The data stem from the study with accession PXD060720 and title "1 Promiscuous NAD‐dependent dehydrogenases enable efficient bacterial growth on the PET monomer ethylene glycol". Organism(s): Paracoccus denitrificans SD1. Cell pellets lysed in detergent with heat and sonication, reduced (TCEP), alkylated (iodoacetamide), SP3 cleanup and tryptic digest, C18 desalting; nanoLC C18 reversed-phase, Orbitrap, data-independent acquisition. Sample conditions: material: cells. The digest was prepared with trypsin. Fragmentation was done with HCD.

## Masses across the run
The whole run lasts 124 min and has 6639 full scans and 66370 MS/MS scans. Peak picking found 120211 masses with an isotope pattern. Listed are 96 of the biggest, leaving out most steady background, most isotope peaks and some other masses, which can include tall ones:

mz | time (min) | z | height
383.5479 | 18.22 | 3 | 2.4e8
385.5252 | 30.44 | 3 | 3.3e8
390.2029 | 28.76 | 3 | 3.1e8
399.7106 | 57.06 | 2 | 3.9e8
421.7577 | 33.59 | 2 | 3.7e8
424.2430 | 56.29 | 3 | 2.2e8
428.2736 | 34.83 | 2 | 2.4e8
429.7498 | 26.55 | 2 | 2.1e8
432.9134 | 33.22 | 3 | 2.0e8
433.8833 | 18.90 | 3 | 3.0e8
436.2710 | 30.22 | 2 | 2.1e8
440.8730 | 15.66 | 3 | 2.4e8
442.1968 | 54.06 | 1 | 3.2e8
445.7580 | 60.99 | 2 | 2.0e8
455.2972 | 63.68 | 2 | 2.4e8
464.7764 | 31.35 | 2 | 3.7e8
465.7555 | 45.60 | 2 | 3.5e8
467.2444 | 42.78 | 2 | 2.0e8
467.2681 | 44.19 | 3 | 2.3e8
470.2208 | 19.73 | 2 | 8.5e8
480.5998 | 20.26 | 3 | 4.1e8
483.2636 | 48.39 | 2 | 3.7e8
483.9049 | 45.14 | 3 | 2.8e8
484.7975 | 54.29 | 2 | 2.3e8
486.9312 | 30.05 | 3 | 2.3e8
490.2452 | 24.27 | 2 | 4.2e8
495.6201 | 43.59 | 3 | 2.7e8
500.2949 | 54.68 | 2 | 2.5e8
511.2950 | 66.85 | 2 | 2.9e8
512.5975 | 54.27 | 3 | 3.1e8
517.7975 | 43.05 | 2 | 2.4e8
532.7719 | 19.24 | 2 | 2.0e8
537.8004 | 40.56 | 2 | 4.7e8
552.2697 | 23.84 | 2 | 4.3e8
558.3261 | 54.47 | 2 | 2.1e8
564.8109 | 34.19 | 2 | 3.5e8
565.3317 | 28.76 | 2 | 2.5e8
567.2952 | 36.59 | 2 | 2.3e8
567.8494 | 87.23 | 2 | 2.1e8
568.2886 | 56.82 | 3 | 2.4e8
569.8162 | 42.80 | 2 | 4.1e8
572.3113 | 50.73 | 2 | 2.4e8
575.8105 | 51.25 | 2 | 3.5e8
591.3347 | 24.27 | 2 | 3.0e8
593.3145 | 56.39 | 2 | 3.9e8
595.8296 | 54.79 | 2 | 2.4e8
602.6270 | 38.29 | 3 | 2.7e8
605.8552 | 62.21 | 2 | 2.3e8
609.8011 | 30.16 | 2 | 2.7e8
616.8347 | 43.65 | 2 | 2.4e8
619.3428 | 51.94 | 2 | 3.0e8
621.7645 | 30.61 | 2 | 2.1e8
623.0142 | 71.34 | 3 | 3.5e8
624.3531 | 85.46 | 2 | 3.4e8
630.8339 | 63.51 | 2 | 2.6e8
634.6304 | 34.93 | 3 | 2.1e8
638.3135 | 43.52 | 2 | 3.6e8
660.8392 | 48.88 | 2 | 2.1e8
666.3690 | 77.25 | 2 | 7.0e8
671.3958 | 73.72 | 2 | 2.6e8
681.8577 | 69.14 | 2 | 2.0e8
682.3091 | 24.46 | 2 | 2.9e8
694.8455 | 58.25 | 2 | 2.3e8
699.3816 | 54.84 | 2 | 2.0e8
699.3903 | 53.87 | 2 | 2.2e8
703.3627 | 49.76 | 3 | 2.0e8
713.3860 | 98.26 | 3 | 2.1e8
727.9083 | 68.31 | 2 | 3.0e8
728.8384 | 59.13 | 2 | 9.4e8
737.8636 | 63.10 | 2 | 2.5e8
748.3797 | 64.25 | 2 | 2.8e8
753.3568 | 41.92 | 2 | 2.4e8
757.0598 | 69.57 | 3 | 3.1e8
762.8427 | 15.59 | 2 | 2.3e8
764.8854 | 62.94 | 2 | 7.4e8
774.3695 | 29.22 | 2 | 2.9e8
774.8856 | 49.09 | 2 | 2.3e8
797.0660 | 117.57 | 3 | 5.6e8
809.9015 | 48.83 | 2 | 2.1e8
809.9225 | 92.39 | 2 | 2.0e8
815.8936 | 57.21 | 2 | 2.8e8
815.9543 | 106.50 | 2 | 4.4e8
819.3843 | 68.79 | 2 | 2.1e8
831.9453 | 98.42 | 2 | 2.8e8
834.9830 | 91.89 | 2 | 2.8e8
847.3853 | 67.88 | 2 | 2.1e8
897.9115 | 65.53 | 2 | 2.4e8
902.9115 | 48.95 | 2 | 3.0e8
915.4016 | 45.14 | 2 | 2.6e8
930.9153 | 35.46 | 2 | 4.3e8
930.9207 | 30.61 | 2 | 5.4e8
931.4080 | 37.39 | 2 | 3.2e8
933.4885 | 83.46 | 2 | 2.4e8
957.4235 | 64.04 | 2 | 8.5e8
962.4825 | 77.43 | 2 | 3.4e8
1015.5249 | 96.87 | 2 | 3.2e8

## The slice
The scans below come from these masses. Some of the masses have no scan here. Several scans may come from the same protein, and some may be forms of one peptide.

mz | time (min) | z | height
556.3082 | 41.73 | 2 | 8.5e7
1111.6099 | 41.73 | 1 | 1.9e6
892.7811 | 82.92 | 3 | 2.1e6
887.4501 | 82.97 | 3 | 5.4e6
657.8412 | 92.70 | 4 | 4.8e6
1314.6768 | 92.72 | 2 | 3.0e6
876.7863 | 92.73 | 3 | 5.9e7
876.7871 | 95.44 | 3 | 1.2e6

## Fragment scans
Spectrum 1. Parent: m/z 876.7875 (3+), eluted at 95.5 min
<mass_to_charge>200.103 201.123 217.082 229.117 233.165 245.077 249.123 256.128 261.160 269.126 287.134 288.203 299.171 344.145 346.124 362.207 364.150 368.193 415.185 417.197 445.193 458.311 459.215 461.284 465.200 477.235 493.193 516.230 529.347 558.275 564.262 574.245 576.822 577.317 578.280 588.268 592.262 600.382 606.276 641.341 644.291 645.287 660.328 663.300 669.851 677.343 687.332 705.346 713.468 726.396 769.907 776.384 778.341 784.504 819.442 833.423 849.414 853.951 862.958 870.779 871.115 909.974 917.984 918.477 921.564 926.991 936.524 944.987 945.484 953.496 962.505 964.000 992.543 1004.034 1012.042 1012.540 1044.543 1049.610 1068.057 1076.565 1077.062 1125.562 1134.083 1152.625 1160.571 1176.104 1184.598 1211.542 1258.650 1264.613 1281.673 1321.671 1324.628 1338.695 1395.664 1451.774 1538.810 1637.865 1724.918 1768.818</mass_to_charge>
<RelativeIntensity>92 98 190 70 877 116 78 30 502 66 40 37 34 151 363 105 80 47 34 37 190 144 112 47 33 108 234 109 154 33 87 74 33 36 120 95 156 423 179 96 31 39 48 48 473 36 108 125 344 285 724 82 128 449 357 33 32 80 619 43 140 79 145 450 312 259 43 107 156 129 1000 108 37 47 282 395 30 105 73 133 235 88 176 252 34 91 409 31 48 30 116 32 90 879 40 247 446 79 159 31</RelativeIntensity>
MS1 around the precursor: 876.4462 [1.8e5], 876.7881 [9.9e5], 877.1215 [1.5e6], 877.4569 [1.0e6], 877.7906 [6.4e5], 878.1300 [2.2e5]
Rank 1: IFTDEVAQSVSIGECQHAIAAGLIR, 0.90
Fragment annotation: 288.203 y2, 458.311 y4, 529.347 y5, 600.382 y6, 713.468 y7, 784.504 y8, 921.564 y9, 461.284 y9^2+, 1049.610 y10, 1152.625 y11, 576.822 y11^2+, 1281.673 y12, 641.341 y12^2+, 1338.695 y13, 669.851 y13^2+, 1451.774 y14, 726.396 y14^2+, 1538.810 y15, 769.907 y15^2+, 1637.865 y16, 819.442 y16^2+, 1724.918 y17, 862.958 y17^2+, 926.991 y18^2+, 962.505 y19^2+, 1012.042 y20^2+, 1076.565 y21^2+, 1134.083 y22^2+, 1184.598 y23^2+, 261.160 b2, 362.207 b3, 477.235 b4, 606.276 b5, 705.346 b6, 776.384 b7, 1321.671 y13-NH3, 853.951 y17-H2O^2+, 917.984 y18-H2O^2+, 918.477 y18-NH3^2+, 953.496 y19-H2O^2+, 1068.057 y21-NH3^2+, 1125.562 y22-NH3^2+, 588.268 b5-H2O, 687.332 b6-H2O, 233.165 a2, 578.280 a5, 870.779 p-H2O^3+, 871.115 p-NH3^3+, 200.103 internal AQ, 201.123 internal SI, 217.082 internal TD, 229.117 internal EV, 245.077 internal DE, 249.123 internal FT, 269.126 internal AQS-H2O, 287.134 internal AQS, 299.171 internal VAQ, 344.145 internal DEV, 346.124 internal TDE, 364.150 internal FTD, 415.185 internal DEVA, 445.193 internal TDEV, 493.193 internal FTDE, 1012.540 y20^2+ iso1, 1077.062 y21^2+ iso1

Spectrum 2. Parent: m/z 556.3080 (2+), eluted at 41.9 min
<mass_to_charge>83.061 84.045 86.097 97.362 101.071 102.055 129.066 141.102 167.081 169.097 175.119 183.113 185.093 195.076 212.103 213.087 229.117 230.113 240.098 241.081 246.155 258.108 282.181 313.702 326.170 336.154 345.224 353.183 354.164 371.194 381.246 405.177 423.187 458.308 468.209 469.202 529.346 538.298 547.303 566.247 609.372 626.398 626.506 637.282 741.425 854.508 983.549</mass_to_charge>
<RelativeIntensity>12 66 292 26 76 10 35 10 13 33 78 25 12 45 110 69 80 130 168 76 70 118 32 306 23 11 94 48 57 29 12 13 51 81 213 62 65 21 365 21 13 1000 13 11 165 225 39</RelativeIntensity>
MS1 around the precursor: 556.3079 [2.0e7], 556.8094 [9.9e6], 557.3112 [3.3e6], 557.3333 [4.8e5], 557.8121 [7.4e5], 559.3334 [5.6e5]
Rank 1: QELDPALVAR, 0.99
Fragment annotation: 175.119 y1, 246.155 y2, 345.224 y3, 458.308 y4, 529.346 y5, 626.398 y6, 313.702 y6^2+, 741.425 y7, 854.508 y8, 983.549 y9, 258.108 b2, 371.194 b3, 609.372 y6-NH3, 240.098 b2-H2O, 241.081 b2-NH3, 353.183 b3-H2O, 354.164 b3-NH3, 468.209 b4-H2O, 566.247 b5-NH3, 637.282 b6-NH3, 101.071 a1, 230.113 a2, 547.303 p-H2O^2+, 141.102 internal PA-CO, 169.097 internal PA, 185.093 internal DP-CO, 213.087 internal DP, 229.117 internal LD, 282.181 internal PAL, 326.170 internal LDP, 381.246 internal PALV, 84.045 imm(E-H2O), 86.097 imm(L/I), 102.055 imm(E)

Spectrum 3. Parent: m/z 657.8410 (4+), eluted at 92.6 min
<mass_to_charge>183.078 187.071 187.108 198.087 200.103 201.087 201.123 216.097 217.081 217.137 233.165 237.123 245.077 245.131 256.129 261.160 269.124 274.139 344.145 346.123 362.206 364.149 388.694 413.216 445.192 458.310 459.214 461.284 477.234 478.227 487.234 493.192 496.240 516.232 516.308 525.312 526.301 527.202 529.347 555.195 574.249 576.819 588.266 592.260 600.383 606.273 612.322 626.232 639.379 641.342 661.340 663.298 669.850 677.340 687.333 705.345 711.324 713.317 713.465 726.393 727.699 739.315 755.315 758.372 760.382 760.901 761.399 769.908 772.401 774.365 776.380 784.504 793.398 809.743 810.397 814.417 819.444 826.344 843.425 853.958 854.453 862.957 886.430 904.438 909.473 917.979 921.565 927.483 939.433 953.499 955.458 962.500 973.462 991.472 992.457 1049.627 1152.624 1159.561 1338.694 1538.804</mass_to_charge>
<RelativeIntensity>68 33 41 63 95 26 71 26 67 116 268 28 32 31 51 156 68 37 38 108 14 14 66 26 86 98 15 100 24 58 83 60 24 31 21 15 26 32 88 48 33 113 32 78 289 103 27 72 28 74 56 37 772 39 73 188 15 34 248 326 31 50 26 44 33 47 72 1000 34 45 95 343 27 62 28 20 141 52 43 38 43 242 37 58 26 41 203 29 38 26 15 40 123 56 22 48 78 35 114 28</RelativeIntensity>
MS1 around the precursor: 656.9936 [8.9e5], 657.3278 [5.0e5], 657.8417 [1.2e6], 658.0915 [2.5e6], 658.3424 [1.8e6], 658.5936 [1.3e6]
Same neutral mass as scan 1, in a different charge state, but 3 min earlier. The peaks in common include scan 1's y13, y13^2+, y14^2+, y15, y15^2+, y16^2+, y17^2+ and y19^2+.
Rank 1: IFTDEVAQSVSIGECQHAIAAGLIR, 0.90
Fragment annotation: 458.310 y4, 529.347 y5, 600.383 y6, 713.465 y7, 784.504 y8, 921.565 y9, 461.284 y9^2+, 1049.627 y10, 525.312 y10^2+, 1152.624 y11, 576.819 y11^2+, 641.342 y12^2+, 1338.694 y13, 669.850 y13^2+, 726.393 y14^2+, 1538.804 y15, 769.908 y15^2+, 819.444 y16^2+, 862.957 y17^2+, 962.500 y19^2+, 261.160 b2, 362.206 b3, 477.234 b4, 606.273 b5, 705.345 b6, 776.380 b7, 904.438 b8, 991.472 b9, 661.340 y13-NH3^2+, 760.901 y15-H2O^2+, 761.399 y15-NH3^2+, 853.958 y17-H2O^2+, 854.453 y17-NH3^2+, 917.979 y18-H2O^2+, 953.499 y19-H2O^2+, 588.266 b5-H2O, 687.333 b6-H2O, 758.372 b7-H2O, 886.430 b8-H2O, 973.462 b9-H2O, 1159.561 b11-H2O, 233.165 a2, 187.071 internal GE, 187.108 internal SV, 198.087 internal QS-H2O, 200.103 internal AQ, 201.123 internal SI, 216.097 internal QS, 217.081 internal TD, 245.077 internal DE, 256.129 internal SVS-H2O, 274.139 internal SVS, 344.145 internal DEV, 346.123 internal TDE, 364.149 internal FTD, 445.192 internal TDEV, 493.192 internal FTDE

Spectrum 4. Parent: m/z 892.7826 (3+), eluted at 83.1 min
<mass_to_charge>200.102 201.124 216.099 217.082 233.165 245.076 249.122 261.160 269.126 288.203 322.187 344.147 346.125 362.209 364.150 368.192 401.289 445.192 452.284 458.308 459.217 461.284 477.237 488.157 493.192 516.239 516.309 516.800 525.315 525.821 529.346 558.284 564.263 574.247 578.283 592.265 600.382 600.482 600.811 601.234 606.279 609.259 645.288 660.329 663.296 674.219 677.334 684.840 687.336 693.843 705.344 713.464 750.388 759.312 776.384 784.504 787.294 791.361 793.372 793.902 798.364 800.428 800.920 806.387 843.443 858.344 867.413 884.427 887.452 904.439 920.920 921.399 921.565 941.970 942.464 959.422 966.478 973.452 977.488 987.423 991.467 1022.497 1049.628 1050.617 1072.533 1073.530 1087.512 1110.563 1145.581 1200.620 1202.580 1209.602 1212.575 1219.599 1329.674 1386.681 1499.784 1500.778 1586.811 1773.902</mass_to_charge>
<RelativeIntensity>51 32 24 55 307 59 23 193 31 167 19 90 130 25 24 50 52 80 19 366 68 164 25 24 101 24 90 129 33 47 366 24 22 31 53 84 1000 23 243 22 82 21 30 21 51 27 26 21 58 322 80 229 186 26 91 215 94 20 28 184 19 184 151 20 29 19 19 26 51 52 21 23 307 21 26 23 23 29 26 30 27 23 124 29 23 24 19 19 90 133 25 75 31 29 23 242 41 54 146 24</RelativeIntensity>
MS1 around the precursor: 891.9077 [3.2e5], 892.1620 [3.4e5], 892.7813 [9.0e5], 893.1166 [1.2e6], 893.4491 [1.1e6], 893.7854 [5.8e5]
Rank 1: IFTDEVAQSVSIGEC[+47.9847]QHAIAAGLIR, 0.40
Fragment annotation: 288.203 y2, 401.289 y3, 458.308 y4, 529.346 y5, 600.382 y6, 713.464 y7, 784.504 y8, 921.565 y9, 461.284 y9^2+, 1049.628 y10, 525.315 y10^2+, 1200.620 y11, 600.811 y11^2+, 1329.674 y12, 1386.681 y13, 693.843 y13^2+, 1499.784 y14, 750.388 y14^2+, 1586.811 y15, 793.902 y15^2+, 843.443 y16^2+, 261.160 b2, 362.209 b3, 477.237 b4, 606.279 b5, 705.344 b6, 776.384 b7, 904.439 b8, 991.467 b9, 516.800 y10-NH3^2+, 684.840 y13-H2O^2+, 941.970 y18-H2O^2+, 942.464 y18-NH3^2+, 977.488 y19-H2O^2+, 459.217 b4-H2O, 687.336 b6-H2O, 973.452 b9-H2O, 1072.533 b10-H2O, 1073.530 b10-NH3, 233.165 a2, 578.283 a5, 200.102 internal AQ, 201.124 internal SI, 216.099 internal QS, 217.082 internal TD, 245.076 internal DE, 249.122 internal FT, 322.187 internal HAI, 344.147 internal DEV, 346.125 internal TDE, 364.150 internal FTD, 445.192 internal TDEV, 488.157 internal C[+47.9847]QHA, 493.192 internal FTDE, 1500.778 y14 iso1

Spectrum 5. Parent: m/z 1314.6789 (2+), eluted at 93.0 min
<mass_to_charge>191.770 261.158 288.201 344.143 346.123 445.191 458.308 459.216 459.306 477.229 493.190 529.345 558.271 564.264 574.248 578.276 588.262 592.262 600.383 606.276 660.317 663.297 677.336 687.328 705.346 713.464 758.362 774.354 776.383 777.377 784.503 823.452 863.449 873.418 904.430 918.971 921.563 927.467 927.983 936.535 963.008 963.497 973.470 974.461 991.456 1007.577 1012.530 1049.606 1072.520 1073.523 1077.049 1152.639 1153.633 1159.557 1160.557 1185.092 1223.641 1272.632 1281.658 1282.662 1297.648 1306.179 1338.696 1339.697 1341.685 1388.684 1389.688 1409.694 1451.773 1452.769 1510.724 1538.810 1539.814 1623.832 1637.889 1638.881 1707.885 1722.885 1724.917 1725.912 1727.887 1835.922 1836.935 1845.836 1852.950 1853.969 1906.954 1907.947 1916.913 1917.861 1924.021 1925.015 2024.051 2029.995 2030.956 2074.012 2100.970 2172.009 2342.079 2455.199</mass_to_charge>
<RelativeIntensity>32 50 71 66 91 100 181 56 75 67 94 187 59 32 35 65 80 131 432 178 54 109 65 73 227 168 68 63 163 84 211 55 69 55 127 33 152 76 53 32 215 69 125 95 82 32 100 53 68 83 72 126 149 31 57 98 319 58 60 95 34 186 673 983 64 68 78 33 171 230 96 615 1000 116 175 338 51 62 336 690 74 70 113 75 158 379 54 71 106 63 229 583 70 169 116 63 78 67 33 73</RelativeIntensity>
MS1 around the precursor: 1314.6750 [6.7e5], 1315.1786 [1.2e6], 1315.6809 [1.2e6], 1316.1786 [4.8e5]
Same neutral mass as scan 1, in a different charge state, but 3 min earlier. Recurring here: scan 1's y10, y11, y12, y13, y14, y15, y16 and y17.
Rank 1: IFTDEVAQSVSIGECQHAIAAGLIR, 0.90
Fragment annotation: 288.201 y2, 458.308 y4, 529.345 y5, 600.383 y6, 713.464 y7, 784.503 y8, 921.563 y9, 1049.606 y10, 1152.639 y11, 1281.658 y12, 1338.696 y13, 1451.773 y14, 1538.810 y15, 1637.889 y16, 1724.917 y17, 1852.950 y18, 1924.021 y19, 261.158 b2, 477.229 b4, 606.276 b5, 705.346 b6, 776.383 b7, 904.430 b8, 991.456 b9, 1707.885 y17-NH3, 1835.922 y18-NH3, 1906.954 y19-NH3, 459.216 b4-H2O, 588.262 b5-H2O, 687.328 b6-H2O, 758.362 b7-H2O, 973.470 b9-H2O, 974.461 b9-NH3, 1072.520 b10-H2O, 1073.523 b10-NH3, 1159.557 b11-H2O, 1160.557 b11-NH3, 1272.632 b12-H2O, 1306.179 p-NH3^2+, 344.143 internal DEV, 346.123 internal TDE, 445.191 internal TDEV, 493.190 internal FTDE, 1153.633 y11 iso1, 1339.697 y13 iso1, 1452.769 y14 iso1, 1539.814 y15 iso1, 1638.881 y16 iso1, 1725.912 y17 iso1, 1836.935 y18-NH3 iso1, 1907.947 y19-NH3 iso1

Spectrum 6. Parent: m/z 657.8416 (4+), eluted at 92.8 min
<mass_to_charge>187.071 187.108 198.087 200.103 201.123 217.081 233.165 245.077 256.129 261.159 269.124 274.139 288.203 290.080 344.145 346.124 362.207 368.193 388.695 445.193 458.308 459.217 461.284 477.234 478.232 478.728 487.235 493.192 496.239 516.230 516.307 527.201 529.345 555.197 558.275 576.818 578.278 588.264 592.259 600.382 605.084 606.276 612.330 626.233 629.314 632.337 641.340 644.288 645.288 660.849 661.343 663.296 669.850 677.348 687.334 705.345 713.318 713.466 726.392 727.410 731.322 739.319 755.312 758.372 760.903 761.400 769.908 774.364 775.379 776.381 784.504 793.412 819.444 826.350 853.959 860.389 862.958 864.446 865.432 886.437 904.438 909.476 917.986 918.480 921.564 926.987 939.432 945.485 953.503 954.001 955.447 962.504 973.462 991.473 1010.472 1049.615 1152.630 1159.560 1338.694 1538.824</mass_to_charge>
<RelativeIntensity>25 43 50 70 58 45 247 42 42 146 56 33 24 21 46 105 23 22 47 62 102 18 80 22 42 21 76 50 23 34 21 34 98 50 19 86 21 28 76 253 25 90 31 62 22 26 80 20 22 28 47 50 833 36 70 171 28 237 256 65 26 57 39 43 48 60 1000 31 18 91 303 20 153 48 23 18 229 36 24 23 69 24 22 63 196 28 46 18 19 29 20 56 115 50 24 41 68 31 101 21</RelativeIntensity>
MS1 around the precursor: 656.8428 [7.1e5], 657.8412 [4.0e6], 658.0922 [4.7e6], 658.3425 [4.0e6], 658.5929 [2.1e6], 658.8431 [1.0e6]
The same precursor as scan 3 and at about the same time. Recurring here: scan 3's y12^2+, y13, y13^2+, y14^2+, y15^2+, y16^2+, y17^2+ and y19^2+.
Rank 1: IFTDEVAQSVSIGECQHAIAAGLIR, 0.90
Fragment annotation: 288.203 y2, 458.308 y4, 529.345 y5, 600.382 y6, 713.466 y7, 784.504 y8, 921.564 y9, 461.284 y9^2+, 1049.615 y10, 1152.630 y11, 576.818 y11^2+, 641.340 y12^2+, 1338.694 y13, 669.850 y13^2+, 726.392 y14^2+, 769.908 y15^2+, 819.444 y16^2+, 862.958 y17^2+, 926.987 y18^2+, 962.504 y19^2+, 261.159 b2, 362.207 b3, 477.234 b4, 606.276 b5, 705.345 b6, 776.381 b7, 904.438 b8, 991.473 b9, 632.337 y12-H2O^2+, 660.849 y13-H2O^2+, 661.343 y13-NH3^2+, 760.903 y15-H2O^2+, 761.400 y15-NH3^2+, 853.959 y17-H2O^2+, 917.986 y18-H2O^2+, 918.480 y18-NH3^2+, 953.503 y19-H2O^2+, 954.001 y19-NH3^2+, 588.264 b5-H2O, 687.334 b6-H2O, 758.372 b7-H2O, 886.437 b8-H2O, 973.462 b9-H2O, 1159.560 b11-H2O, 233.165 a2, 578.278 a5, 677.348 a6, 187.071 internal GE, 187.108 internal SV, 200.103 internal AQ, 201.123 internal SI, 217.081 internal TD, 245.077 internal DE, 256.129 internal SVS-H2O, 274.139 internal SVS, 290.080 internal GEC, 344.145 internal DEV, 346.124 internal TDE, 445.193 internal TDEV, 493.192 internal FTDE

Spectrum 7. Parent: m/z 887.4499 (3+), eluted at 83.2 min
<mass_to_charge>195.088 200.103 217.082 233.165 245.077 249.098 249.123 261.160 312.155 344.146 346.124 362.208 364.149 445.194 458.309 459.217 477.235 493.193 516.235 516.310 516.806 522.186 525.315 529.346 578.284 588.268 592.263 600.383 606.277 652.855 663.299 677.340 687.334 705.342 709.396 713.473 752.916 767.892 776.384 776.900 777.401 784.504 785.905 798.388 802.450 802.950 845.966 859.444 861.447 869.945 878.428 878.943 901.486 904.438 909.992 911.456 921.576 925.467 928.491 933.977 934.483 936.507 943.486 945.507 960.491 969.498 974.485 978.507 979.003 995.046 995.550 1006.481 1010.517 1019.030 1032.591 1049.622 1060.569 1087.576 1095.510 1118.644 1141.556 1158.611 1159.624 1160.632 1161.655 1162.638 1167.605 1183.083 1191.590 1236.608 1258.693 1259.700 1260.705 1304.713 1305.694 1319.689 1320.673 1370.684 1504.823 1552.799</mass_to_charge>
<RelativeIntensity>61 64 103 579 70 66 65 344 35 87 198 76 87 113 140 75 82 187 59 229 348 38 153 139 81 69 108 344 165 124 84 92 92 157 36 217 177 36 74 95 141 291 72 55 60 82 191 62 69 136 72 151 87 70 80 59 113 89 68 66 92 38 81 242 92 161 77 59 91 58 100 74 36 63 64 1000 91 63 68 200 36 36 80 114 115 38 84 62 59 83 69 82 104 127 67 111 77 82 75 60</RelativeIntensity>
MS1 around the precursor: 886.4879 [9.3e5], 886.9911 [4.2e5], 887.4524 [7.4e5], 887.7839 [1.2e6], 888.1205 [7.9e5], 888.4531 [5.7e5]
Rank 1: IFTDEVAQSVSIGEC[+31.9898]QHAIAAGLIR, 0.40
Fragment annotation: 458.309 y4, 529.346 y5, 600.383 y6, 713.473 y7, 784.504 y8, 1049.622 y10, 525.315 y10^2+, 1370.684 y13, 785.905 y15^2+, 978.507 y19^2+, 261.160 b2, 362.208 b3, 477.235 b4, 606.277 b5, 705.342 b6, 776.384 b7, 904.438 b8, 1032.591 y10-NH3, 516.806 y10-NH3^2+, 1167.605 y11-NH3, 677.340 y13-NH3^2+, 1552.799 y15-H2O, 776.900 y15-H2O^2+, 869.945 y17-H2O^2+, 933.977 y18-H2O^2+, 969.498 y19-H2O^2+, 1019.030 y20-H2O^2+, 1141.556 y22-NH3^2+, 1191.590 y23-H2O^2+, 588.268 b5-H2O, 687.334 b6-H2O, 233.165 a2, 578.284 a5, 200.103 internal AQ, 217.082 internal TD, 245.077 internal DE, 249.123 internal FT, 344.146 internal DEV, 346.124 internal TDE, 364.149 internal FTD, 445.194 internal TDEV, 493.193 internal FTDE, 777.401 y15-H2O^2+ iso1, 934.483 y18-H2O^2+ iso1, 979.003 y19^2+ iso1

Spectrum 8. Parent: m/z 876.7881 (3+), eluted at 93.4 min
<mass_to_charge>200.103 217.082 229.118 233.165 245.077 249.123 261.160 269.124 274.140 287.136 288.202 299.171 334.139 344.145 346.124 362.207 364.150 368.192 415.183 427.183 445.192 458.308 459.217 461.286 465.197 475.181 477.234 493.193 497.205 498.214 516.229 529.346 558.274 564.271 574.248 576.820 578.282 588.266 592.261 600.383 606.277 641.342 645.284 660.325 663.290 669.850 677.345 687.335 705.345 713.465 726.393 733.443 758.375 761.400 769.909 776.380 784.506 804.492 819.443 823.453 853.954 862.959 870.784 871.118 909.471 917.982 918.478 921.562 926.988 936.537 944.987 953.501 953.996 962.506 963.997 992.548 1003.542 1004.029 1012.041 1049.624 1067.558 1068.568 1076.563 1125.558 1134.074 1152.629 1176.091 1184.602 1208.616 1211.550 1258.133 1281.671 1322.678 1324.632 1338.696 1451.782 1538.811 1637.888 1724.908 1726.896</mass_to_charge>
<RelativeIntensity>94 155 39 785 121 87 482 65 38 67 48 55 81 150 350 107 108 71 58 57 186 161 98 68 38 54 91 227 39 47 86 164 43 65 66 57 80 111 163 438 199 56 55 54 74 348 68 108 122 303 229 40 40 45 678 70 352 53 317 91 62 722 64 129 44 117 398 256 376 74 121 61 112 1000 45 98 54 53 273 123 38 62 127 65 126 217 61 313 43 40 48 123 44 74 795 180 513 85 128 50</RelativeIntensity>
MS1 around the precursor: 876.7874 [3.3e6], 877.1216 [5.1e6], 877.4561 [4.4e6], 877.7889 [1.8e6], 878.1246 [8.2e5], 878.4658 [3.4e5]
Same neutral mass as scan 5, at another charge and at about the same time. Recurring here: that scan's y10, y11, y12, y13, y14, y15, y16 and y17.
Rank 1: IFTDEVAQSVSIGECQHAIAAGLIR, 0.90
Fragment annotation: 288.202 y2, 458.308 y4, 529.346 y5, 600.383 y6, 713.465 y7, 784.506 y8, 921.562 y9, 461.286 y9^2+, 1049.624 y10, 1152.629 y11, 576.820 y11^2+, 1281.671 y12, 641.342 y12^2+, 1338.696 y13, 669.850 y13^2+, 1451.782 y14, 726.393 y14^2+, 1538.811 y15, 769.909 y15^2+, 1637.888 y16, 819.443 y16^2+, 1724.908 y17, 862.959 y17^2+, 926.988 y18^2+, 962.506 y19^2+, 1012.041 y20^2+, 1076.563 y21^2+, 1134.074 y22^2+, 1184.602 y23^2+, 1258.133 y24^2+, 261.160 b2, 362.207 b3, 477.234 b4, 606.277 b5, 705.345 b6, 776.380 b7, 761.400 y15-NH3^2+, 853.954 y17-H2O^2+, 917.982 y18-H2O^2+, 918.478 y18-NH3^2+, 953.501 y19-H2O^2+, 953.996 y19-NH3^2+, 1067.558 y21-H2O^2+, 1125.558 y22-NH3^2+, 1176.091 y23-NH3^2+, 588.266 b5-H2O, 687.335 b6-H2O, 758.375 b7-H2O, 233.165 a2, 578.282 a5, 870.784 p-H2O^3+, 871.118 p-NH3^3+, 200.103 internal AQ, 217.082 internal TD, 229.118 internal EV, 245.077 internal DE, 249.123 internal FT, 269.124 internal AQS-H2O, 274.140 internal SVS, 287.136 internal AQS, 299.171 internal VAQ, 344.145 internal DEV, 346.124 internal TDE, 364.150 internal FTD, 415.183 internal DEVA, 445.192 internal TDEV, 493.193 internal FTDE

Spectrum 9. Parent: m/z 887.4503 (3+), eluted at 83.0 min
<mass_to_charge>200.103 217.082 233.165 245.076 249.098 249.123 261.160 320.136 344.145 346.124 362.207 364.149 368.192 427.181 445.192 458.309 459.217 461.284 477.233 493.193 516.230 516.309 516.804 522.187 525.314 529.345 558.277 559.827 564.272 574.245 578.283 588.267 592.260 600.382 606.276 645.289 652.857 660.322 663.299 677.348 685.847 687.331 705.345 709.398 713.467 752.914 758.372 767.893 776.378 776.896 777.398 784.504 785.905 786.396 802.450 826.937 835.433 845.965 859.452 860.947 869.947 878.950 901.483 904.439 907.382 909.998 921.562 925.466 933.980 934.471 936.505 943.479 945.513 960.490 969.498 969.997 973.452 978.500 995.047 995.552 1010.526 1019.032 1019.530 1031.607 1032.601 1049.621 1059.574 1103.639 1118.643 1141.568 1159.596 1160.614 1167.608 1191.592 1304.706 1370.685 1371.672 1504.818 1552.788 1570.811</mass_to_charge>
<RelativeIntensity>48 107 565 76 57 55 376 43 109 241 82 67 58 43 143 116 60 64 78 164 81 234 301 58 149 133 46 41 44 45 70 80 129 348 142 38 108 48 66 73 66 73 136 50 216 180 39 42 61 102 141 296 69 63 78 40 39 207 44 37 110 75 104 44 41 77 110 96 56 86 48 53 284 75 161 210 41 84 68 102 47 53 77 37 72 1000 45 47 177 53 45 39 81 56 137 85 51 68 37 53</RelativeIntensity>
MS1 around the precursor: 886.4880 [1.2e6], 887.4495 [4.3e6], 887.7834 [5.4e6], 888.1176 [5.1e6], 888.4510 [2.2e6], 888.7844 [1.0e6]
Rank 1: IFTDEVAQSVSIGEC[+31.9898]QHAIAAGLIR, 0.40
Fragment annotation: 458.309 y4, 529.345 y5, 600.382 y6, 713.467 y7, 784.504 y8, 921.562 y9, 461.284 y9^2+, 1049.621 y10, 525.314 y10^2+, 1370.685 y13, 685.847 y13^2+, 1570.811 y15, 785.905 y15^2+, 835.433 y16^2+, 878.950 y17^2+, 978.500 y19^2+, 261.160 b2, 362.207 b3, 477.233 b4, 606.276 b5, 705.345 b6, 776.378 b7, 904.439 b8, 1032.601 y10-NH3, 516.804 y10-NH3^2+, 1552.788 y15-H2O, 776.896 y15-H2O^2+, 869.947 y17-H2O^2+, 933.980 y18-H2O^2+, 934.471 y18-NH3^2+, 969.498 y19-H2O^2+, 969.997 y19-NH3^2+, 1019.032 y20-H2O^2+, 1019.530 y20-NH3^2+, 1191.592 y23-H2O^2+, 588.267 b5-H2O, 687.331 b6-H2O, 758.372 b7-H2O, 233.165 a2, 578.283 a5, 677.348 a6, 200.103 internal AQ, 217.082 internal TD, 245.076 internal DE, 249.123 internal FT, 344.145 internal DEV, 346.124 internal TDE, 364.149 internal FTD, 445.192 internal TDEV, 493.193 internal FTDE, 777.398 y15-H2O^2+ iso1

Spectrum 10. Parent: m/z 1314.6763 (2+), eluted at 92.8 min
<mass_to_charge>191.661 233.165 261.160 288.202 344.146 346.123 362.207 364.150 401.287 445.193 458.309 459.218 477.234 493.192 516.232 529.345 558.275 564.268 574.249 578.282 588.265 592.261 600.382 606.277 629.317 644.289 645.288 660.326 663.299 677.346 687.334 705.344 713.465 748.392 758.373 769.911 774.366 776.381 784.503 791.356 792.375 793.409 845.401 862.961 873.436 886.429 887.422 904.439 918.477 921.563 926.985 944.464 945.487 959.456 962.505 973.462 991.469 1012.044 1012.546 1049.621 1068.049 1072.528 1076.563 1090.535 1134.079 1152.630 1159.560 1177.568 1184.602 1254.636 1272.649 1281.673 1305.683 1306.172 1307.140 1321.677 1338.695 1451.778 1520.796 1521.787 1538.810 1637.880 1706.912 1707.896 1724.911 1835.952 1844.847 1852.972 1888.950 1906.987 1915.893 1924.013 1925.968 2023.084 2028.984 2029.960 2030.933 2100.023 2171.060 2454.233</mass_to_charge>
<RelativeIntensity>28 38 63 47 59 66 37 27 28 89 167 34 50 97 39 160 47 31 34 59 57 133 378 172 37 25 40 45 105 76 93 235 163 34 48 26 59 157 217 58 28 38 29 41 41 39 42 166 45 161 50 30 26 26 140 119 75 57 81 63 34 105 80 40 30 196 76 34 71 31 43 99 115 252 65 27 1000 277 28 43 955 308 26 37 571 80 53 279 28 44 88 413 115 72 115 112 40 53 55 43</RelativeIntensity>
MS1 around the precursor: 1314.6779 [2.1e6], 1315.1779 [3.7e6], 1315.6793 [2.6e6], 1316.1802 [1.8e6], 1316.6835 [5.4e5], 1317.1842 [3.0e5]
The same neutral mass as scan 6, at another charge and at about the same time. The peaks in common include that scan's y9, y10, y11, y13, y15^2+, y17^2+, y18^2+ and y19^2+.
Rank 1: IFTDEVAQSVSIGECQHAIAAGLIR, 0.90
Fragment annotation: 288.202 y2, 401.287 y3, 458.309 y4, 529.345 y5, 600.382 y6, 713.465 y7, 784.503 y8, 921.563 y9, 1049.621 y10, 1152.630 y11, 1281.673 y12, 1338.695 y13, 1451.778 y14, 1538.810 y15, 769.911 y15^2+, 1637.880 y16, 1724.911 y17, 862.961 y17^2+, 1852.972 y18, 926.985 y18^2+, 1924.013 y19, 962.505 y19^2+, 2023.084 y20, 1012.044 y20^2+, 1076.563 y21^2+, 1134.079 y22^2+, 1184.602 y23^2+, 261.160 b2, 362.207 b3, 477.234 b4, 606.277 b5, 705.344 b6, 776.381 b7, 904.439 b8, 991.469 b9, 1090.535 b10, 1177.568 b11, 1844.847 b17, 1915.893 b18, 2028.984 b19, 2100.023 b20, 2171.060 b21, 2454.233 b24, 1321.677 y13-NH3, 1520.796 y15-H2O, 1521.787 y15-NH3, 1706.912 y17-H2O, 1707.896 y17-NH3, 1835.952 y18-NH3, 918.477 y18-NH3^2+, 1906.987 y19-NH3, 1068.049 y21-NH3^2+, 459.218 b4-H2O, 588.265 b5-H2O, 687.334 b6-H2O, 758.373 b7-H2O, 886.429 b8-H2O, 887.422 b8-NH3, 973.462 b9-H2O, 1072.528 b10-H2O, 1159.560 b11-H2O, 1272.649 b12-H2O, 233.165 a2, 578.282 a5, 677.346 a6, 748.392 a7, 1305.683 p-H2O^2+, 1306.172 p-NH3^2+, 344.146 internal DEV, 346.123 internal TDE, 364.150 internal FTD, 445.193 internal TDEV, 493.192 internal FTDE, 1012.546 y20^2+ iso1

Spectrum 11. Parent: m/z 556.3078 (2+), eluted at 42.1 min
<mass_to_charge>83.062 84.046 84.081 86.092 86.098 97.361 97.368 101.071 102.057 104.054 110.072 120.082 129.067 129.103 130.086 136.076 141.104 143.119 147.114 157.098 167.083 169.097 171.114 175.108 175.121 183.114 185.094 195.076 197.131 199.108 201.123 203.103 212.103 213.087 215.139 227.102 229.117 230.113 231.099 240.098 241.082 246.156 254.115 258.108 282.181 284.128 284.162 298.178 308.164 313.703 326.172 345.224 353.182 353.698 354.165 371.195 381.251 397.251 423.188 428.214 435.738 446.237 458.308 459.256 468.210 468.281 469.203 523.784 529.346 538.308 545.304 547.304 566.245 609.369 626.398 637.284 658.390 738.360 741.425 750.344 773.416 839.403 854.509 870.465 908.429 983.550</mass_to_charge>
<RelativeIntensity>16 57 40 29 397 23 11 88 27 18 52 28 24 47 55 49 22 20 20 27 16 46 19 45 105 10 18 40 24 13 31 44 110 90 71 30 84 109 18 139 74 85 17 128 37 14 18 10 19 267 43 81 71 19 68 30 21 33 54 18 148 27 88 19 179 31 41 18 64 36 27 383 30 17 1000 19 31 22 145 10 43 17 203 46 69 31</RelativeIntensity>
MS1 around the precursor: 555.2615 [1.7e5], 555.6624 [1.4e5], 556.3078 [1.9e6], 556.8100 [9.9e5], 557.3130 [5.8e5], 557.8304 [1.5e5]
Same precursor as scan 2 and at about the same time. The peaks in common include that scan's y3, y4, y5, y6, y6^2+, y7, y8 and y9.
Rank 1: QELDPALVAR, 0.99
Fragment annotation: 175.121 y1, 246.156 y2, 345.224 y3, 458.308 y4, 529.346 y5, 626.398 y6, 313.703 y6^2+, 741.425 y7, 854.509 y8, 983.550 y9, 258.108 b2, 371.195 b3, 609.369 y6-NH3, 240.098 b2-H2O, 241.082 b2-NH3, 353.182 b3-H2O, 354.165 b3-NH3, 468.210 b4-H2O, 566.245 b5-NH3, 637.284 b6-NH3, 101.071 a1, 230.113 a2, 547.304 p-H2O^2+, 141.104 internal PA-CO, 143.119 internal VA-CO, 169.097 internal PA, 171.114 internal VA, 185.094 internal DP-CO, 201.123 internal LD-CO, 213.087 internal DP, 229.117 internal LD, 282.181 internal PAL, 326.172 internal LDP, 381.251 internal PALV, 86.098 imm(L/I)

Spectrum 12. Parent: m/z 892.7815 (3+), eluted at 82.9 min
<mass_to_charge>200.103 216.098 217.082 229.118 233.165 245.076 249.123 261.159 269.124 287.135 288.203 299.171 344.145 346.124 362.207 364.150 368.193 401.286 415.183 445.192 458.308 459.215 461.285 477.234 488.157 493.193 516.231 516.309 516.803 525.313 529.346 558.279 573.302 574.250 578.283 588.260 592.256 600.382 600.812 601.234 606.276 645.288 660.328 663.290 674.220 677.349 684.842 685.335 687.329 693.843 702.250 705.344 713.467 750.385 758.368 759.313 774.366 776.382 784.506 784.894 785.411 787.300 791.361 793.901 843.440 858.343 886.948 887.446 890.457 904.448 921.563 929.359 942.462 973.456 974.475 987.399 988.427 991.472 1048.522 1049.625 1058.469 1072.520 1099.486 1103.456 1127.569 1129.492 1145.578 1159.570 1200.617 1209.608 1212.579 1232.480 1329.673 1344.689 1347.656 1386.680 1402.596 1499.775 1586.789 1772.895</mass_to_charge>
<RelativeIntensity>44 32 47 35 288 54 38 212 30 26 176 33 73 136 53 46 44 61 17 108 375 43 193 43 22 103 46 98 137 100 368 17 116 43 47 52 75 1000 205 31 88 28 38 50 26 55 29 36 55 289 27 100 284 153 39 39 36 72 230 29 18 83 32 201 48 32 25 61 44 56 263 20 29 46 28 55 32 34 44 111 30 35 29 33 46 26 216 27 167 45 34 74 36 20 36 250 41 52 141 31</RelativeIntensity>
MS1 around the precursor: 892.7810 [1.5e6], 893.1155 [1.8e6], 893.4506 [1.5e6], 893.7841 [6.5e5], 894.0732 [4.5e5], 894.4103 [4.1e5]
Rank 1: IFTDEVAQSVSIGEC[+47.9847]QHAIAAGLIR, 0.40
Fragment annotation: 288.203 y2, 401.286 y3, 458.308 y4, 529.346 y5, 600.382 y6, 713.467 y7, 784.506 y8, 921.563 y9, 461.285 y9^2+, 1049.625 y10, 525.313 y10^2+, 1200.617 y11, 600.812 y11^2+, 1386.680 y13, 693.843 y13^2+, 1499.775 y14, 750.385 y14^2+, 1586.789 y15, 793.901 y15^2+, 843.440 y16^2+, 1772.895 y17, 886.948 y17^2+, 261.159 b2, 362.207 b3, 477.234 b4, 606.276 b5, 705.344 b6, 776.382 b7, 904.448 b8, 991.472 b9, 516.803 y10-NH3^2+, 684.842 y13-H2O^2+, 685.335 y13-NH3^2+, 784.894 y15-H2O^2+, 942.462 y18-NH3^2+, 588.260 b5-H2O, 687.329 b6-H2O, 758.368 b7-H2O, 973.456 b9-H2O, 1159.570 b11-H2O, 233.165 a2, 578.283 a5, 677.349 a6, 200.103 internal AQ, 216.098 internal QS, 217.082 internal TD, 229.118 internal EV, 245.076 internal DE, 249.123 internal FT, 269.124 internal AQS-H2O, 287.135 internal AQS, 299.171 internal VAQ, 344.145 internal DEV, 346.124 internal TDE, 364.150 internal FTD, 415.183 internal DEVA, 445.192 internal TDEV, 488.157 internal C[+47.9847]QHA, 493.193 internal FTDE

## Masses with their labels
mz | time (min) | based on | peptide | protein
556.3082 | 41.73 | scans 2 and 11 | QELDPALVAR | bhcD
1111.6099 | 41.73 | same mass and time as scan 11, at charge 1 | QELDPALVAR | bhcD
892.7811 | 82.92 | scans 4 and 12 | IFTDEVAQSVSIGEC[+47.9847]QHAIAAGLIR (only a guess) | bhcD, if the peptide is right
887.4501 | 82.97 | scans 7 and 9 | IFTDEVAQSVSIGEC[+31.9898]QHAIAAGLIR (only a guess) | bhcD, if the peptide is right
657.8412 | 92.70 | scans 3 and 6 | IFTDEVAQSVSIGECQHAIAAGLIR | bhcD
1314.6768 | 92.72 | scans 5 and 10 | IFTDEVAQSVSIGECQHAIAAGLIR | bhcD
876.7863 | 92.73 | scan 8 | IFTDEVAQSVSIGECQHAIAAGLIR | bhcD
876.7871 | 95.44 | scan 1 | IFTDEVAQSVSIGECQHAIAAGLIR | bhcD

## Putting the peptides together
- Scans 1, 2, 3, 5, 6, 8, 10 and 11: 2 peptides of Iminosuccinate reductase (bhcD, A1B8Z0). These scans cover residues 227-236 and 239-263 of its 320 residues. Scans 4, 7, 9 and 12 may belong here too.